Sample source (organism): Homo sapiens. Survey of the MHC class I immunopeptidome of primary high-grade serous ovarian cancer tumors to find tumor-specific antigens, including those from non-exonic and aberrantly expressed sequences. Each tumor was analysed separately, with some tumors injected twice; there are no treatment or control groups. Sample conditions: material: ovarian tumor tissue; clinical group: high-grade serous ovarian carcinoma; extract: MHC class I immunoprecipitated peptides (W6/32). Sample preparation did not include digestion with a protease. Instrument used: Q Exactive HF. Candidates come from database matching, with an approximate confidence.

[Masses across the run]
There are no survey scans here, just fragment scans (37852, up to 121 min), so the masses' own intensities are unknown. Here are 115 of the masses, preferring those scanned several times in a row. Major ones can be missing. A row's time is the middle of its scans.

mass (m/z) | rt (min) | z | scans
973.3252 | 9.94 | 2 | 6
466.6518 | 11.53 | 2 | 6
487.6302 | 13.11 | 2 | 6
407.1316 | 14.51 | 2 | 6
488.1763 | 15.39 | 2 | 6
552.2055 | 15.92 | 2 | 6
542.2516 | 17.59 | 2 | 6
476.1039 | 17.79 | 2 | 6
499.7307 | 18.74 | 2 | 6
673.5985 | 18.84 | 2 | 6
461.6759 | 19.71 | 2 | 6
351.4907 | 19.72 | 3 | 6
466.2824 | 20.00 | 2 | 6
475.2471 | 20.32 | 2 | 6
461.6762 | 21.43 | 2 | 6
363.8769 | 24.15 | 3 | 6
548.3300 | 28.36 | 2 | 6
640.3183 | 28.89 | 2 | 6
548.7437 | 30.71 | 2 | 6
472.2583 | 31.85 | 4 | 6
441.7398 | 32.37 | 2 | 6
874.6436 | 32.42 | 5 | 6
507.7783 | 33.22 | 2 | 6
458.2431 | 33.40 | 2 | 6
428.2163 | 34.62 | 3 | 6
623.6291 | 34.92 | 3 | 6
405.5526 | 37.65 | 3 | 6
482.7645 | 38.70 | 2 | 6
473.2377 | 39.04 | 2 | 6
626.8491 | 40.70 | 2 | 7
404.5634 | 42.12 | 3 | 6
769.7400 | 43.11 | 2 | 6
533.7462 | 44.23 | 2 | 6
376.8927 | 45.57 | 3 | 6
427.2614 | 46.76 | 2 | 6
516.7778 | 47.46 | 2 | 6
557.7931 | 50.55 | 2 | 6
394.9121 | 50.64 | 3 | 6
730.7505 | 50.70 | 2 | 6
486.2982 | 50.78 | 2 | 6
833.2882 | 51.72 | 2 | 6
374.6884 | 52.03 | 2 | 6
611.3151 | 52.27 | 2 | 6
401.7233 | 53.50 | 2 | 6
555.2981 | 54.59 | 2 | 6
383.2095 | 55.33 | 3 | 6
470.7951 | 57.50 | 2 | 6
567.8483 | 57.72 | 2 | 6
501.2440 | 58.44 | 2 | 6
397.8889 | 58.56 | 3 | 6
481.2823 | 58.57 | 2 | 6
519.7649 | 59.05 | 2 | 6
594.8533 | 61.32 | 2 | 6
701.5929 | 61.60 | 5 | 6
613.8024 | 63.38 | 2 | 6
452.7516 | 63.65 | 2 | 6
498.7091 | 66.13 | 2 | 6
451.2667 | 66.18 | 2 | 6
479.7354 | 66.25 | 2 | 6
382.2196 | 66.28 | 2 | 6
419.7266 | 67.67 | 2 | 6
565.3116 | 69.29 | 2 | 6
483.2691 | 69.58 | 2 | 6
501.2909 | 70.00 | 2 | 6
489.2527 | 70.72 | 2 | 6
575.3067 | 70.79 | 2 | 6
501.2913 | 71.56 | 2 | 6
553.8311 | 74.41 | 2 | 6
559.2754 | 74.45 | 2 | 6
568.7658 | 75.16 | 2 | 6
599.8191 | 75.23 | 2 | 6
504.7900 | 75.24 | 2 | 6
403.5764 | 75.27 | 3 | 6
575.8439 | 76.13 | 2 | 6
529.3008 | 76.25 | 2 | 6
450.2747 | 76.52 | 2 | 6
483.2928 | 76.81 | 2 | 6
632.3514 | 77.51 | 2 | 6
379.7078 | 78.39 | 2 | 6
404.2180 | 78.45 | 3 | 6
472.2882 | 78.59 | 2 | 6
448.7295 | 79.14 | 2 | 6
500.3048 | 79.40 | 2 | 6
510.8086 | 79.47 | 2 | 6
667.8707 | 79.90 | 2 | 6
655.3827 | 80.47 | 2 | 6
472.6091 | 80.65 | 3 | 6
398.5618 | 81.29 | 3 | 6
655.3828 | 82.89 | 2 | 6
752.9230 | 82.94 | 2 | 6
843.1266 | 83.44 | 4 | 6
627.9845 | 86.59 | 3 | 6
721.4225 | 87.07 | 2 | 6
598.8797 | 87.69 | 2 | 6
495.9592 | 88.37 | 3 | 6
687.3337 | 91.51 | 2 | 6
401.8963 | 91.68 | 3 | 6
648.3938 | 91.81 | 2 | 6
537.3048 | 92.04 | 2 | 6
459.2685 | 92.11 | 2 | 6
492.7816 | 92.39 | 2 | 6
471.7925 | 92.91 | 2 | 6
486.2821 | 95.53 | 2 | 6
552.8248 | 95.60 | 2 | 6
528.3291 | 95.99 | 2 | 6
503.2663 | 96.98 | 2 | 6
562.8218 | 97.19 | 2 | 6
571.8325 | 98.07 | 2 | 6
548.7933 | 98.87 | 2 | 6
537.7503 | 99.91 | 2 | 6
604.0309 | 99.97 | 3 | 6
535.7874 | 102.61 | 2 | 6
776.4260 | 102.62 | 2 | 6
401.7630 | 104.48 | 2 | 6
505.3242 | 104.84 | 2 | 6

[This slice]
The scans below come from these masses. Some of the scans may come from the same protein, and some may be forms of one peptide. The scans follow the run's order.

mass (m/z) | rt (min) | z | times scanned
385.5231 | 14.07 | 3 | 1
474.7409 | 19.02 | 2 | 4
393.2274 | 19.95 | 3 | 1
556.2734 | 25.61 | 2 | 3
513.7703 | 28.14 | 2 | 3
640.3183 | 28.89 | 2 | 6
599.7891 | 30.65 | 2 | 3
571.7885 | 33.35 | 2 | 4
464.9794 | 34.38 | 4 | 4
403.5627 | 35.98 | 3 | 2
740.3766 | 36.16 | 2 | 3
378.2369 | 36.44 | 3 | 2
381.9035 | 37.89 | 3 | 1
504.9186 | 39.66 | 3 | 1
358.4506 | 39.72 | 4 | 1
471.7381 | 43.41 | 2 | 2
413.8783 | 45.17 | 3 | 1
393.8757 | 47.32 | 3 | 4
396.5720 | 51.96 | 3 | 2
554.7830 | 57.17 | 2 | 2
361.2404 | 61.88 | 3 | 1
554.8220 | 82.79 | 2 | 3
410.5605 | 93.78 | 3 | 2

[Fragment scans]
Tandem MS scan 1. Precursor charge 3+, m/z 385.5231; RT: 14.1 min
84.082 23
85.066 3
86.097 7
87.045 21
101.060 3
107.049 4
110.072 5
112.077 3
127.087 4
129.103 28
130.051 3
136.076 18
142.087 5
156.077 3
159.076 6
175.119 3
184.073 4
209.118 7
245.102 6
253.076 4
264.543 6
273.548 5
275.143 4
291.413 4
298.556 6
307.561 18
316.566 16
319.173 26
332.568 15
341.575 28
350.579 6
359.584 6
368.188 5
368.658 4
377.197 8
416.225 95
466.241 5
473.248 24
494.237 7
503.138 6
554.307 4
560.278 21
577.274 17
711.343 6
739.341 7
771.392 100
Annotation: immonium Y at 136.076; y1 at 175.119; y3 at 319.173; y4 at 416.225; a4 at 466.241; y5 at 473.248; b4 at 494.237; y6 at 560.278; b5-H2O at 577.274; a7 at 711.343; b7 at 739.341
Possible sequences:
* SRSYTSGPGSR - confident
Protein: Keratin, type II cytoskeletal 8 (KRT8, P05787) (or a close relative)

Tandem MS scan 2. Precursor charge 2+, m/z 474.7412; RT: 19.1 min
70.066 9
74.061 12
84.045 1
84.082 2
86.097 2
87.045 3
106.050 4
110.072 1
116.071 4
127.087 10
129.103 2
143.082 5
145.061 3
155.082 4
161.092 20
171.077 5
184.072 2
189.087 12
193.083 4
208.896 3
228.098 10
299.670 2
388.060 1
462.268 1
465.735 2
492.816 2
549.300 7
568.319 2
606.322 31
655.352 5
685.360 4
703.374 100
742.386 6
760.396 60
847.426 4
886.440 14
Annotation: immonium P at 70.066; a1 at 74.061; immonium L/I at 86.097; y1 at 106.050; internal GP-CO at 127.087; internal SG at 145.061; internal GP at 155.082; a2 at 161.092; b2-H2O at 171.077; b2 at 189.087; y2 at 193.083; b3-H2O at 228.098; y4 at 462.268; precursor-H2O++ at 465.735; y5 at 549.300; y6 at 606.322; y7-H2O at 685.360; y7 at 703.374; y8-H2O at 742.386; y8 at 760.396; y9 at 847.426
Possible sequences:
* TSGPGSRISS - confident
Protein: Keratin, type II cytoskeletal 8 (KRT8, P05787) (or a close relative)

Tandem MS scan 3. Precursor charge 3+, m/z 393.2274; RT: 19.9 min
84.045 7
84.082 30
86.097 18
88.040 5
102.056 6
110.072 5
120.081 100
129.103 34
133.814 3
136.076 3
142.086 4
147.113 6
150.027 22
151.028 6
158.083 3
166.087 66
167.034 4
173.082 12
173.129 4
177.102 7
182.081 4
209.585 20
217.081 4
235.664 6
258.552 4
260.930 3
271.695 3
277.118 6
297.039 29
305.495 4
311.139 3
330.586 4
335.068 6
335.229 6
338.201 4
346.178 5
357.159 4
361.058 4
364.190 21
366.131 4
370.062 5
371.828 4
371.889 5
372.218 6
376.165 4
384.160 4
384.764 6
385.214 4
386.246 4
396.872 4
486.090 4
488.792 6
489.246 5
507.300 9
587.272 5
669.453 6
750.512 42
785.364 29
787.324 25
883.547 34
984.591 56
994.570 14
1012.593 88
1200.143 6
Annotation: immonium E-H2O at 84.045; immonium K-NH3 at 84.082; immonium D at 88.040; immonium E at 102.056; immonium F at 120.081; y1 at 166.087; b4++ at 235.664; y2-H2O at 277.118; b6++ at 335.229; b7++ at 384.764; b6 at 669.453; b7-H2O at 750.512; b8 at 883.547; a9 at 984.591; b9-H2O at 994.570; b9 at 1012.593
Possible sequences:
* GRKKAKVDEF - fairly confident
Protein: Large ribosomal subunit protein uL16 (RPL10, P27635) (or a close relative)

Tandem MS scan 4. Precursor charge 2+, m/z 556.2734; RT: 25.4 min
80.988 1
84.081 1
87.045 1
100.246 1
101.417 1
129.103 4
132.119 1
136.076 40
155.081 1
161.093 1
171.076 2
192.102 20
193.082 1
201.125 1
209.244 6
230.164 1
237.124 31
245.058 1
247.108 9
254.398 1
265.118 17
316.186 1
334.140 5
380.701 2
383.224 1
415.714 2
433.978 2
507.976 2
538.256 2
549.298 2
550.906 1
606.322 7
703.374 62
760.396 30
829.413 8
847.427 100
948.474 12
Against scan 2, this peptide measures about 163.06 Da heavier. The peaks in common include that scan's y2, y5, y6, y7, y8 and y9.
Annotation: immonium Y at 136.076; internal GP at 155.081; y2 at 193.082; internal IS at 201.125; a2 at 237.124; b2-H2O at 247.108; b2 at 265.118; b3-H2O at 334.140; y8++ at 380.701; y5 at 549.298; y6 at 606.322; y7 at 703.374; y8 at 760.396; y9-H2O at 829.413; y9 at 847.427; y10 at 948.474
Possible sequences:
* YTSGPGSRISS - confident
Protein: Keratin, type II cytoskeletal 8 (KRT8, P05787) (or a close relative)

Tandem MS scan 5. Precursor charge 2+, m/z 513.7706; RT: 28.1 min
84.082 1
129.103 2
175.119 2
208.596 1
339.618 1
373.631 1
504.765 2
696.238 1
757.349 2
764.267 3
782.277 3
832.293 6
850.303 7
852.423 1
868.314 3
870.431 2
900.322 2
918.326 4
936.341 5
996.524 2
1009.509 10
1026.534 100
Annotation: y1 at 175.119; precursor-H2O++ at 504.765; y7 at 757.349; b8 at 852.423; y8 at 870.431; precursor at 1026.534
Possible sequences:
* RISSSSFSR - fairly confident
Protein: Keratin, type II cytoskeletal 8 (KRT8, P05787) (or a close relative)

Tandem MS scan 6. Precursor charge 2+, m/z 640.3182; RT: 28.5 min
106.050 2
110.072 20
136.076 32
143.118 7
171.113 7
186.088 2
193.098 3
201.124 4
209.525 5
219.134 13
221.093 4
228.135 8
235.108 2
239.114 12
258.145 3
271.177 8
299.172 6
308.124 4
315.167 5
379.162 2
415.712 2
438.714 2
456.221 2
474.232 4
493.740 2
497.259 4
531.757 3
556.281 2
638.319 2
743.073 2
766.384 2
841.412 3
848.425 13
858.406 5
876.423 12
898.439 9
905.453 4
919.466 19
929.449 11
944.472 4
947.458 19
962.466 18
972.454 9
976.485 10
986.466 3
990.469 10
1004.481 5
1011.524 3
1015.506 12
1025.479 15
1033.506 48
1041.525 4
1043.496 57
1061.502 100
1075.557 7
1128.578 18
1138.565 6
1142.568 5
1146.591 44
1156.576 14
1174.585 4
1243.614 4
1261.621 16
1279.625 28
Annotation: y1 at 106.050; immonium H at 110.072; immonium Y at 136.076; internal GL-CO at 143.118; internal GL at 171.113; internal AGG at 186.088; internal GY-CO at 193.098; y2-H2O at 201.124; y2 at 219.134; internal GY at 221.093; internal GGL at 228.135; internal YA at 235.108; b2 at 239.114; y3-H2O at 258.145; internal AGGL at 299.172; internal SGY at 308.124; y4-H2O at 315.167; internal SGYA at 379.162; b8++ at 438.714; b9++ at 474.232; b10-H2O++ at 493.740; a8 at 848.425; b8-H2O at 858.406; b8 at 876.423; a9 at 919.466; b9-H2O at 929.449; b9 at 947.458; a10 at 976.485; b10-H2O at 986.466; b10 at 1004.481; a11 at 1033.506; y11 at 1041.525; b11-H2O at 1043.496; b11 at 1061.502; y12 at 1142.568; a12 at 1146.591; b12-H2O at 1156.576; b12 at 1174.585; precursor at 1279.625
Possible sequences:
* HTKTTSGYAGGLS - confident
Protein: Keratin, type II cytoskeletal 8 (KRT8, P05787) (or a close relative)

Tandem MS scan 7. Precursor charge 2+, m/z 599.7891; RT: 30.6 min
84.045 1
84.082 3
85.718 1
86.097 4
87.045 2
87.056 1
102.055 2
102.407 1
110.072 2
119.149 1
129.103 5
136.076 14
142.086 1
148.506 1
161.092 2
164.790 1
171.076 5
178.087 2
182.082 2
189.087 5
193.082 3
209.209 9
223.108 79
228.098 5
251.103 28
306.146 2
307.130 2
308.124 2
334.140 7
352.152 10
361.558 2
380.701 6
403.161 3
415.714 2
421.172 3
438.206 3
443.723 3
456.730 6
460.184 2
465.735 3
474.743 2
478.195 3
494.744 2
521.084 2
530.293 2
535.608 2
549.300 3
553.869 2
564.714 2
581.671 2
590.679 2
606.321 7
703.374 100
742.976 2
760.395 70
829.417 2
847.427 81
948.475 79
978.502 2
Relative to scan 4, this peptide measures about 87.03 Da heavier. Shared peaks include scan 4's y2, y5, y6, y7, y8, y8++, y9 and y10. Shifted by that mass: that scan's b2 to 352.152 (b3 here).
Annotation: immonium L/I at 86.097; immonium Y at 136.076; internal TS-CO at 161.092; internal TS-H2O at 171.076; internal TS at 189.087; y2 at 193.082; a2 at 223.108; b2 at 251.103; b3-H2O at 334.140; b3 at 352.152; y8++ at 380.701; b4-H2O at 421.172; b9-H2O++ at 438.206; y10-H2O++ at 465.735; y10++ at 474.743; b5-H2O at 478.195; b10-H2O++ at 494.744; y5 at 549.300; y6 at 606.321; y7 at 703.374; y8 at 760.395; y9-H2O at 829.417; y9 at 847.427; y10 at 948.475
Possible sequences:
* SYTSGPGSRISS - confident
Protein: Keratin, type II cytoskeletal 8 (KRT8, P05787) (or a close relative)

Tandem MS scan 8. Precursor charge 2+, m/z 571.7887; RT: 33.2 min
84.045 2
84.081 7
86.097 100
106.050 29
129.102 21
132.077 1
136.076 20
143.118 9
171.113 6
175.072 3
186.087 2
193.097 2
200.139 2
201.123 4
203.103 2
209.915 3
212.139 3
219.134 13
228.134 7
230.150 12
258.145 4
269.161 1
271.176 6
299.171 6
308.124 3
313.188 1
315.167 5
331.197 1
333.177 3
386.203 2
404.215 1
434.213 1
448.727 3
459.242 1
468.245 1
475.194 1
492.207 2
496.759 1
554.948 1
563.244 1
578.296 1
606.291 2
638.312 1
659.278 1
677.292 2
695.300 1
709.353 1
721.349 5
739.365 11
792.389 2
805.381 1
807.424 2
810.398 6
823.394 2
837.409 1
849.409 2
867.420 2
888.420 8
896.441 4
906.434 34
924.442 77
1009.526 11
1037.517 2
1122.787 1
Compared with scan 6, this peptide measures about 137.06 Da lighter. The peaks in common include scan 6's y1 and y2. Shifted by that mass: that scan's b8 to 739.365 (b7 here), b9 to 810.398 (b8 here), b10 to 867.420 (b9 here), b11 to 924.442 (b10 here), b12 to 1037.517 (b11 here).
Annotation: immonium K-NH3 at 84.081; immonium L/I at 86.097; y1 at 106.050; immonium Y at 136.076; internal GL-CO at 143.118; internal GL at 171.113; internal AGG at 186.087; y2-H2O at 201.123; internal TT at 203.103; b2-H2O at 212.139; y2 at 219.134; internal GGL at 228.134; b2 at 230.150; y3-H2O at 258.145; internal AGGL at 299.171; internal SGY at 308.124; b3-H2O at 313.188; y4-H2O at 315.167; b3 at 331.197; y4 at 333.177; y5-H2O at 386.203; y5 at 404.215; b9++ at 434.213; y7-H2O at 606.291; b7-H2O at 721.349; b7 at 739.365; b8-H2O at 792.389; b8 at 810.398; b9-H2O at 849.409; b9 at 867.420; a10 at 896.441; b10-H2O at 906.434; b10 at 924.442; a11 at 1009.526; b11 at 1037.517
Possible sequences:
* TKTTSGYAGGLS - confident
Protein: Keratin, type II cytoskeletal 8 (KRT8, P05787) (or a close relative)

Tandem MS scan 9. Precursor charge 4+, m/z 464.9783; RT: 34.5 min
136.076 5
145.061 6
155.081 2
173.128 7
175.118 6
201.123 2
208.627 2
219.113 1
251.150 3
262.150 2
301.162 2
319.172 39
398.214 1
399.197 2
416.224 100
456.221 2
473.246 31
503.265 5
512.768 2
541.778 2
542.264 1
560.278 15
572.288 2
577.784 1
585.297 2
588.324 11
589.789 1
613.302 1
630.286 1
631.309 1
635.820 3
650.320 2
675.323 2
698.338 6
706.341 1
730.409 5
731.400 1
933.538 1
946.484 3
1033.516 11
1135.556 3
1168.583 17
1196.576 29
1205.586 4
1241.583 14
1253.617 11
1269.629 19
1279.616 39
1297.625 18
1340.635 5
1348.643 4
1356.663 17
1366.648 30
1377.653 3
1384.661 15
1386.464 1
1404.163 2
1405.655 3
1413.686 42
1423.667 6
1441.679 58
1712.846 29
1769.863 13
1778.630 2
Compared with scan 1, this peptide measures about 702.34 Da heavier. Shared peaks include scan 1's y1, y3, y4, y5 and y6. Shifted by that mass: that scan's b4 to 1196.576 (b11 here), b7 to 1441.679 (b14 here).
Annotation: immonium Y at 136.076; b2 at 145.061; internal GP at 155.081; y1 at 175.118; internal AF at 219.113; y2 at 262.150; y3-H2O at 301.162; y3 at 319.172; b4 at 398.214; y4-NH3 at 399.197; y4 at 416.224; y5 at 473.246; y6-H2O at 542.264; y6 at 560.278; y11++ at 577.784; b11-H2O++ at 589.789; b9 at 946.484; b10 at 1033.516; a11 at 1168.583; b11 at 1196.576; y12 at 1241.583; a12 at 1269.629; b12-H2O at 1279.616; b12 at 1297.625; a13 at 1356.663; b13-H2O at 1366.648; b13 at 1384.661; a14 at 1413.686; b14-H2O at 1423.667; b14 at 1441.679; y16 at 1712.846; y17 at 1769.863
Possible sequences:
* SGPRAFSSRSYTSGPGSR - confident
Protein: Keratin, type II cytoskeletal 8 (KRT8, P05787) (or a close relative)

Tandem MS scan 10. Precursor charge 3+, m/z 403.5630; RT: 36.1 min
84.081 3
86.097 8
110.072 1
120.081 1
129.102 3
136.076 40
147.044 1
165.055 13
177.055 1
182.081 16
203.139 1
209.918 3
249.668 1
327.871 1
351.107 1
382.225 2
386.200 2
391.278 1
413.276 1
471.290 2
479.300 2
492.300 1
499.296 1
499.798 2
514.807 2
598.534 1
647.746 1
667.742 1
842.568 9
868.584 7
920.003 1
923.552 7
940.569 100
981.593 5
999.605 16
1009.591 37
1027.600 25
Annotation: immonium K-NH3 at 84.081; immonium L/I at 86.097; immonium Y at 136.076; y1 at 182.081; b4++ at 249.668; b7++ at 413.276; b8-NH3 at 923.552; b8 at 940.569; a9 at 999.605; b9-H2O at 1009.591; b9 at 1027.600
Possible sequences:
* GRKRLITDSY - fairly confident
Protein: DNA polymerase delta subunit 4 (POLD4, Q9HCU8)

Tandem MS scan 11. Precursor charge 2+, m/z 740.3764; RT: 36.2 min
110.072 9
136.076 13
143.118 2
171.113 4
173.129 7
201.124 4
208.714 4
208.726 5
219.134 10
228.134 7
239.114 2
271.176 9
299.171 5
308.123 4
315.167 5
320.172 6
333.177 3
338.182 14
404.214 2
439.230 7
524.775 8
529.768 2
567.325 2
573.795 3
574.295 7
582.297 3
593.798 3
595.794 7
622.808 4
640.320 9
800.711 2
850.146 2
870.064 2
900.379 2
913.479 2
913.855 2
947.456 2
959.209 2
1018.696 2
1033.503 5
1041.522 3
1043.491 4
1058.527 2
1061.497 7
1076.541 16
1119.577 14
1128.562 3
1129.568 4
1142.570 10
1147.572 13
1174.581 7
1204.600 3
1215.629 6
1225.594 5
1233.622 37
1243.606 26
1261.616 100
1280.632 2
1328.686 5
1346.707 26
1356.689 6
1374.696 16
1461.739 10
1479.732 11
Compared with scan 6, this peptide measures about 200.12 Da heavier. Shared peaks include that scan's y2, y11 and y12. Moved by the same mass, divided by the ion's charge: scan 6's b2 to 439.230 (b4 here), b8 to 1076.541 (b10 here), b9 to 1147.572 (b11 here), b9++ to 574.295 (b11++ here), b10 to 1204.600 (b12 here).
Annotation: immonium H at 110.072; immonium Y at 136.076; internal GL-CO at 143.118; internal GL at 171.113; a2 at 173.129; b2 at 201.124; y2 at 219.134; internal GGL at 228.134; internal HT at 239.114; internal AGGL at 299.171; internal SGY at 308.123; y4-H2O at 315.167; b3-H2O at 320.172; y4 at 333.177; b3 at 338.182; y5 at 404.214; b4 at 439.230; b10-H2O++ at 529.768; b5 at 567.325; b11++ at 574.295; b12-H2O++ at 593.798; y13++ at 640.320; b9 at 913.479; y11 at 1041.522; b10-H2O at 1058.527; b10 at 1076.541; a11 at 1119.577; b11-H2O at 1129.568; y12 at 1142.570; b11 at 1147.572; b12 at 1204.600; a13 at 1233.622; b13-H2O at 1243.606; b13 at 1261.616; a14 at 1346.707; b14-H2O at 1356.689; b14 at 1374.696
Possible sequences:
* SIHTKTTSGYAGGLS - confident
Protein: Keratin, type II cytoskeletal 8 (KRT8, P05787) (or a close relative)

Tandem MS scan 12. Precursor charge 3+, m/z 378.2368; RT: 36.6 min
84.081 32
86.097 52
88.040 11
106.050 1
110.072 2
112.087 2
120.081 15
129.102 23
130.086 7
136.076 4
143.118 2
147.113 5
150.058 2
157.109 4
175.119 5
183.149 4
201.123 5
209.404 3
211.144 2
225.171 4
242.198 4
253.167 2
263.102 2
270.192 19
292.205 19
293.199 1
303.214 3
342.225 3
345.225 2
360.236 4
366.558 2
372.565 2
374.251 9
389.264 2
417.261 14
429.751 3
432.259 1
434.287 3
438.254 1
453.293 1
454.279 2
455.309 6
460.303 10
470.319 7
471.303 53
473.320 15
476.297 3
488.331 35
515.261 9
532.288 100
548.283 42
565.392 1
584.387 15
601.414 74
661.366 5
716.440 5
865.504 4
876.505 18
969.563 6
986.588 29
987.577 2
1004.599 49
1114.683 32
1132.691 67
Annotation: immonium K-NH3 at 84.081; immonium L/I at 86.097; immonium D at 88.040; immonium R-NH3 at 112.087; immonium F at 120.081; y1-H2O at 129.102; y1-NH3 at 130.086; y1 at 147.113; a2 at 242.198; b2-NH3 at 253.167; internal FD at 263.102; b2 at 270.192; internal GRK at 342.225; precursor-NH3+++ at 372.565; a3 at 389.264; b3 at 417.261; b7++ at 429.751; y7++ at 432.259; internal LGRK at 455.309; y4-H2O at 470.319; y4-NH3 at 471.303; y4 at 488.331; b4-NH3 at 515.261; b4 at 532.288; y5-NH3 at 584.387; y5 at 601.414; y6 at 716.440; b8-NH3 at 969.563; b8 at 986.588; precursor at 1132.691
Possible sequences:
* RIFDLGRKK - confident
Protein: Large ribosomal subunit protein uL16 (RPL10, P27635) (or a close relative)

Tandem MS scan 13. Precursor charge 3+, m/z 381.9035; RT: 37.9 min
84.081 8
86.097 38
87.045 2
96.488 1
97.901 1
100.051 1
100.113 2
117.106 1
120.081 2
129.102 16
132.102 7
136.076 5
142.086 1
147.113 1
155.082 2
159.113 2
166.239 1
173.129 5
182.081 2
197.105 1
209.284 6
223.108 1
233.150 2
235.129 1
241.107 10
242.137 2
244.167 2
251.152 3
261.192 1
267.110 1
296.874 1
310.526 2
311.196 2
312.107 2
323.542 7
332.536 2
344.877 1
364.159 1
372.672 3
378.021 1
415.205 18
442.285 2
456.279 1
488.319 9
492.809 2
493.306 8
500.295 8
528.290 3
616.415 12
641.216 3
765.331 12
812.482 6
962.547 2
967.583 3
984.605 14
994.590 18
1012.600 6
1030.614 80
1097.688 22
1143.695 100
Annotation: immonium K-NH3 at 84.081; immonium L/I at 86.097; y1 at 132.102; b2-NH3 at 197.105; y2 at 233.150; b4 at 415.205; b8++ at 456.279; y4 at 488.319; a5 at 500.295; b5 at 528.290; y5 at 616.415; b7 at 812.482; a9 at 984.605; b9-H2O at 994.590; b9 at 1012.600; precursor at 1143.695
Possible sequences:
* GRSNLKRVTL - confident
Protein: Retinal dehydrogenase 2 (ALDH1A2, O94788)

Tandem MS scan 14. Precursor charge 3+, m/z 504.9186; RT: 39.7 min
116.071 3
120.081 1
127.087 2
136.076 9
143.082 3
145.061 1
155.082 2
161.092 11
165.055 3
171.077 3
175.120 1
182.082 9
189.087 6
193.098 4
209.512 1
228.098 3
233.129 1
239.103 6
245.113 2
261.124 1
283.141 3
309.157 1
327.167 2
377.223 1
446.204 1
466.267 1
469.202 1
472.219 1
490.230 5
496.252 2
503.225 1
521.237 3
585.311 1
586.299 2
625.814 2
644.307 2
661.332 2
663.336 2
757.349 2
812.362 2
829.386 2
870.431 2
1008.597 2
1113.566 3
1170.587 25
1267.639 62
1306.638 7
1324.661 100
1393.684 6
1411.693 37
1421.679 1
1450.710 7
Relative to scan 5, this peptide measures about 486.21 Da heavier. Shared peaks include that scan's y1, y7 and y8.
Annotation: immonium F at 120.081; internal GP-CO at 127.087; internal SG at 145.061; internal GP at 155.082; a2 at 161.092; b2-H2O at 171.077; y1 at 175.120; b2 at 189.087; b3-H2O at 228.098; y5-H2O++ at 283.141; b6-H2O at 469.202; y4 at 496.252; y12-NH3++ at 625.814; y7 at 757.349; y8 at 870.431; y10 at 1113.566; y11 at 1170.587; y12 at 1267.639; y13 at 1324.661; y14-H2O at 1393.684; y14 at 1411.693
Possible sequences:
* TSGPGSRISSSSFSR - confident
Protein: Keratin, type II cytoskeletal 8 (KRT8, P05787) (or a close relative)
Likely interfering peptide: YPTQPGQGY [z=2] - y1 at 182.082; y2 at 239.103; b2 at 261.124; b4 at 490.230; y5 at 521.237; b6 at 644.307; b8 at 829.386

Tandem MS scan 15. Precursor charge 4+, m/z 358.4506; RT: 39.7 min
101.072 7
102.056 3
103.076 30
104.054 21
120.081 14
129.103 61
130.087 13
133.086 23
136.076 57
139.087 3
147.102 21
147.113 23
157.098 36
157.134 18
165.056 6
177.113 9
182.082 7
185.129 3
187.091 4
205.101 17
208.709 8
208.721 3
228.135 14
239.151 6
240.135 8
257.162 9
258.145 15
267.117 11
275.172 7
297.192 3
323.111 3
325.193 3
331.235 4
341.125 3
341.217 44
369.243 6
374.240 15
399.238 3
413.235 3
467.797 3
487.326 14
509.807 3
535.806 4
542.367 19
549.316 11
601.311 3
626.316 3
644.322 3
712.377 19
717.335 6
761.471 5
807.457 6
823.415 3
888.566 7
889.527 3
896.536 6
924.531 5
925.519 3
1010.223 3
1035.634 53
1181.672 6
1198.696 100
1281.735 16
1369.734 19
Annotation: immonium Q at 101.072; immonium M at 104.054; y1-H2O at 129.103; y1-NH3 at 130.087; immonium Y at 136.076; y1 at 147.113; a2 at 205.101; internal VQ at 228.135; y2-H2O at 257.162; y2-NH3 at 258.145; y2 at 275.172; internal IVQ at 341.217; y3 at 374.240; y7++ at 467.797; y4 at 487.326; y8-NH3++ at 509.807; internal TRYK at 549.316; y8 at 1035.634; y9-NH3 at 1181.672; y9 at 1198.696
Possible sequences:
* TMYTRYKIVQK - confident
Protein: DNA damage-regulated autophagy modulator protein 1 (DRAM1, Q8N682)

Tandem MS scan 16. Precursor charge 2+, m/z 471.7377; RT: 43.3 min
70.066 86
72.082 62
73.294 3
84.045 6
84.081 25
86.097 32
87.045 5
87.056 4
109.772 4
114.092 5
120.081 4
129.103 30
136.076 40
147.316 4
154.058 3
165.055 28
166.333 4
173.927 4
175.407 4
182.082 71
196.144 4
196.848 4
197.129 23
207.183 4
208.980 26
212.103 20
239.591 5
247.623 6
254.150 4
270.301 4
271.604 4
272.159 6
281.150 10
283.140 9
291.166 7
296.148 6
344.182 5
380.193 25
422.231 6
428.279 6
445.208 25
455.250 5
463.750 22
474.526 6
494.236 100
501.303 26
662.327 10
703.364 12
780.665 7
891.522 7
Annotation: immonium P at 70.066; immonium V at 72.082; a1 at 87.056; immonium Y at 136.076; y1 at 182.082; b2 at 212.103; y2 at 281.150; b3 at 283.140; b4 at 380.193; b5 at 494.236; b7 at 662.327
Possible sequences:
* NPAPNPAVY - confident
Protein: Nuclear inhibitor of protein phosphatase 1 (PPP1R8, Q12972)

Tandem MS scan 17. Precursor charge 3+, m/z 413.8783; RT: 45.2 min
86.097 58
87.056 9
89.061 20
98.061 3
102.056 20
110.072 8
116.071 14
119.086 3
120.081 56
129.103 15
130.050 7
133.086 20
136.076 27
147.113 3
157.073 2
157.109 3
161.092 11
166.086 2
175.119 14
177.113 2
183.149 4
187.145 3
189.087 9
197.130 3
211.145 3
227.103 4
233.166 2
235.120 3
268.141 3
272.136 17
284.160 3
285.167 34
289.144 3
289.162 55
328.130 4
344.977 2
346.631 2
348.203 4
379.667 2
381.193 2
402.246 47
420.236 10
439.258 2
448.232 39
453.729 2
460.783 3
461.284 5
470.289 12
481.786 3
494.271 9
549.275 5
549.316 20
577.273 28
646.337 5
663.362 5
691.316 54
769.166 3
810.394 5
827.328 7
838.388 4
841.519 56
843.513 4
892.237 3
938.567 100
Annotation: immonium L/I at 86.097; immonium N at 87.056; immonium E at 102.056; immonium F at 120.081; immonium Y at 136.076; y1-H2O at 157.109; y1 at 175.119; b2-NH3 at 268.141; y2-NH3 at 272.136; b2 at 285.167; b4++ at 289.144; y2 at 289.162; y3 at 402.246; a3 at 420.236; b3 at 448.232; a4 at 549.275; y4 at 549.316; b4 at 577.273; y5-NH3 at 646.337; y5 at 663.362; b5 at 691.316; a6 at 810.394; b6 at 838.388
Possible sequences:
* RQYENFINR - confident
Protein: Periplakin (PPL, O60437)

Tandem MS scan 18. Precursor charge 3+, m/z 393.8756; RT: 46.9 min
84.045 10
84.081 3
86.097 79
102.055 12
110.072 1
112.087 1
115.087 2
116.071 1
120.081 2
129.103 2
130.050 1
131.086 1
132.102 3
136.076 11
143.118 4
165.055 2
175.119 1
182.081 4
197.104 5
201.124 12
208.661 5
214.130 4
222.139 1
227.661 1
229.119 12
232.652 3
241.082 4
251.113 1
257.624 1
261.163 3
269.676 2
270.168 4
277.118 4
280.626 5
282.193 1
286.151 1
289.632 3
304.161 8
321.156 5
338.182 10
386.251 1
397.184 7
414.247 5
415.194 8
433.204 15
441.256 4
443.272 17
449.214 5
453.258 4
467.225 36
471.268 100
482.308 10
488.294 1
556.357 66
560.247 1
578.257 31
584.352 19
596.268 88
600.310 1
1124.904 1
Annotation: immonium E-H2O at 84.045; immonium L/I at 86.097; immonium E at 102.055; immonium R-NH3 at 112.087; immonium Y at 136.076; y1 at 182.081; b2-NH3 at 197.104; internal LS at 201.124; b2 at 214.130; internal ER at 286.151; y4-H2O++ at 289.632; y2-NH3 at 321.156; y2 at 338.182; a4 at 386.251; internal EER-H2O at 397.184; b4 at 414.247; internal EER at 415.194; a5 at 443.272; y3-H2O at 449.214; b5-H2O at 453.258; y3 at 467.225; b5 at 471.268; a6 at 556.357; y4-H2O at 578.257; b6 at 584.352; y4 at 596.268
Possible sequences:
* GRLSGIEERY - confident
Protein: Spectrin beta chain, non-erythrocytic 1 (SPTBN1, Q01082)

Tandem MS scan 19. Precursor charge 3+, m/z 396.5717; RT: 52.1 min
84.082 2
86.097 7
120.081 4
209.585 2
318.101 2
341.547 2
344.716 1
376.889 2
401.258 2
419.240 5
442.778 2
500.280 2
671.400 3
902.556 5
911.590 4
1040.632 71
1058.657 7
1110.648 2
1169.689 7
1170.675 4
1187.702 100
Annotation: immonium L/I at 86.097; immonium F at 120.081; y5++ at 344.716; y6++ at 401.258; y3 at 419.240; y7-H2O++ at 442.778; b4 at 500.280; y5-NH3 at 671.400; y7 at 902.556; y8 at 1058.657; precursor at 1187.702
Possible sequences:
* ERTILRPRF - confident
Protein: Mesothelin (MSLN, Q13421)

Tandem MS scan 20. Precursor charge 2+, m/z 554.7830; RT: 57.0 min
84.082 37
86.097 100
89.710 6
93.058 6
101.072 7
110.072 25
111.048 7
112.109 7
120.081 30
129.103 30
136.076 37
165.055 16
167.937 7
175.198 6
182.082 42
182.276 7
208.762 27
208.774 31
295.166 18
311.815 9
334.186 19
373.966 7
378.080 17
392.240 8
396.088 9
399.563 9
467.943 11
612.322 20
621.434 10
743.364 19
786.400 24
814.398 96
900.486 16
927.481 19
Annotation: immonium L/I at 86.097; immonium Q at 101.072; immonium Y at 136.076; y1 at 182.082; y2 at 295.166; b5 at 612.322; b6 at 743.364; b7 at 814.398; b8 at 927.481
Possible sequences:
* NRVQNMALY - confident
Protein: Translocon-associated protein subunit delta (SSR4, P51571)

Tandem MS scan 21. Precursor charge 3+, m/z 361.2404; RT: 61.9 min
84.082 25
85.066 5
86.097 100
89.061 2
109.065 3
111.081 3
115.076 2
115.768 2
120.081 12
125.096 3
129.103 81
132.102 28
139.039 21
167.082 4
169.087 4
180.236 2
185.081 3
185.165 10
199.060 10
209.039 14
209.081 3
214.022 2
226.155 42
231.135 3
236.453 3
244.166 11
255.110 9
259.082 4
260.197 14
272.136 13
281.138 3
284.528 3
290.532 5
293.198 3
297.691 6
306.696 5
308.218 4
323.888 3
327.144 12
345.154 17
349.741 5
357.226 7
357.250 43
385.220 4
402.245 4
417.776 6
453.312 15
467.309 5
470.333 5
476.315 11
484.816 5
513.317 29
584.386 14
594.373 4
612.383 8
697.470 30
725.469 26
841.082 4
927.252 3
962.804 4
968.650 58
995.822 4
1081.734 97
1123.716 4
Annotation: immonium K-NH3 at 84.082; immonium L/I at 86.097; y1 at 132.102; b2-NH3 at 255.110; y2 at 260.197; b2 at 272.136; b5-H2O++ at 297.691; b5++ at 306.696; a3 at 357.226; y3 at 357.250; b3 at 385.220; y4-NH3 at 453.312; y4 at 470.333; b4 at 513.317; a5 at 584.386; b5-H2O at 594.373; b5 at 612.383; a6 at 697.470; b6 at 725.469
Possible sequences:
* DRLKVIPKL - confident
Protein: Ribonuclease P protein subunit p29 (POP4, O95707)

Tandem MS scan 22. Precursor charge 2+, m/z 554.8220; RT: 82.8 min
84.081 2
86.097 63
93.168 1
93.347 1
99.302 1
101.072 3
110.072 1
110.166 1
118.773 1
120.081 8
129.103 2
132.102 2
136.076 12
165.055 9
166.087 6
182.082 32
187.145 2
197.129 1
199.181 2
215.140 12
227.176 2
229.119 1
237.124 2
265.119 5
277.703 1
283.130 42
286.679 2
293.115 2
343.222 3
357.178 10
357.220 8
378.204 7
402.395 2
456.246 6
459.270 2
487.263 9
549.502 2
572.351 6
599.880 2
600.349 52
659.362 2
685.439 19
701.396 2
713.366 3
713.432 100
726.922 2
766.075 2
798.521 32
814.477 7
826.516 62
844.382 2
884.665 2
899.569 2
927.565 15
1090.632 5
Annotation: immonium L/I at 86.097; immonium Y at 136.076; y1 at 182.082; internal LT-CO at 187.145; internal LT-H2O at 197.129; internal IL-CO at 199.181; internal LT at 215.140; internal IL at 227.176; y2-H2O at 265.119; y2 at 283.130; b7++ at 357.220; y3-H2O at 378.204; a5 at 459.270; b5 at 487.263; a6 at 572.351; b6 at 600.349; a7 at 685.439; b7 at 713.432; a8 at 798.521; b8 at 826.516; a9 at 899.569; b9 at 927.565
Possible sequences:
* GRSSVILLTY - confident
Protein: Solute carrier family 67 member A1 (SLC67A1, Q96BI1)

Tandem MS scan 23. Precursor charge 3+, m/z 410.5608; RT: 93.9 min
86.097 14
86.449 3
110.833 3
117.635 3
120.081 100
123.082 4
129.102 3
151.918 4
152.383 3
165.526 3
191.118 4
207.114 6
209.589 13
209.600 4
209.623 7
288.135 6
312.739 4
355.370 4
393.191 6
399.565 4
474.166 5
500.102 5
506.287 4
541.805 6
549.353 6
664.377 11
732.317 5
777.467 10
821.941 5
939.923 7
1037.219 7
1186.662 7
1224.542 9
Annotation: immonium L/I at 86.097; immonium F at 120.081; a2 at 191.118; b3-H2O at 288.135; y8++ at 506.287; y9++ at 541.805; y4 at 549.353; y5 at 664.377; y6 at 777.467
Possible sequences:
* FASFIDKVRF - confident
Protein: Keratin, type II cytoskeletal 8 (KRT8, P05787) (or a close relative)

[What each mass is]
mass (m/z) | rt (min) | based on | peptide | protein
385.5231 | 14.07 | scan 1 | SRSYTSGPGSR | KRT8 (or a close relative)
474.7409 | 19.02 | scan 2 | TSGPGSRISS | KRT8 (or a close relative)
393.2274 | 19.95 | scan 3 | GRKKAKVDEF | RPL10 (or a close relative)
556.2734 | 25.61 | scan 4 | YTSGPGSRISS | KRT8 (or a close relative)
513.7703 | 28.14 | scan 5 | RISSSSFSR | KRT8 (or a close relative)
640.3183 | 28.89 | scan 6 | HTKTTSGYAGGLS | KRT8 (or a close relative)
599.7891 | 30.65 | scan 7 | SYTSGPGSRISS | KRT8 (or a close relative)
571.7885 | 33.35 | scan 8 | TKTTSGYAGGLS | KRT8 (or a close relative)
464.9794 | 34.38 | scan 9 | SGPRAFSSRSYTSGPGSR | KRT8 (or a close relative)
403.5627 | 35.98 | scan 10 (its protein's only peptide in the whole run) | GRKRLITDSY | POLD4 (rests on one peptide)
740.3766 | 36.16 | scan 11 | SIHTKTTSGYAGGLS | KRT8 (or a close relative)
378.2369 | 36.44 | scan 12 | RIFDLGRKK | RPL10 (or a close relative)
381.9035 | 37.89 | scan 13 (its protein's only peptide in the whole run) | GRSNLKRVTL | ALDH1A2 (rests on one peptide)
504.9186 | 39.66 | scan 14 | TSGPGSRISSSSFSR | KRT8 (or a close relative)
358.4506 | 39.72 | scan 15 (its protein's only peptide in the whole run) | TMYTRYKIVQK | DRAM1 (rests on one peptide)
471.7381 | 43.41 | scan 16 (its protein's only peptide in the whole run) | NPAPNPAVY | PPP1R8 (rests on one peptide)
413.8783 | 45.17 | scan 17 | RQYENFINR | PPL
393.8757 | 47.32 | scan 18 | GRLSGIEERY | SPTBN1
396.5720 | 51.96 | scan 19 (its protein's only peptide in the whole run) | ERTILRPRF | MSLN (rests on one peptide)
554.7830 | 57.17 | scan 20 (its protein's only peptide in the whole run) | NRVQNMALY | SSR4 (rests on one peptide)
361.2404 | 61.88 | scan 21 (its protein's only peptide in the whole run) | DRLKVIPKL | POP4 (rests on one peptide)
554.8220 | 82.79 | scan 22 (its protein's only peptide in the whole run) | GRSSVILLTY | SLC67A1 (rests on one peptide)
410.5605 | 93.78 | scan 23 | FASFIDKVRF | KRT8 (or a close relative)

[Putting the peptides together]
- Scans 1, 2, 4, 5, 6, 7, 8, 9, 11, 14 and 23: 11 peptides of Keratin, type II cytoskeletal 8 (KRT8, P05787). These scans cover residues 15-40, 102-111 and 410-424 of its 483 residues. 1 of the peptides could also come from a close relative.
- Scans 3 and 12: 2 peptides of Large ribosomal subunit protein uL16 (RPL10, P27635). These scans cover residues 32-46 of its 214 residues. Each could also come from a close relative.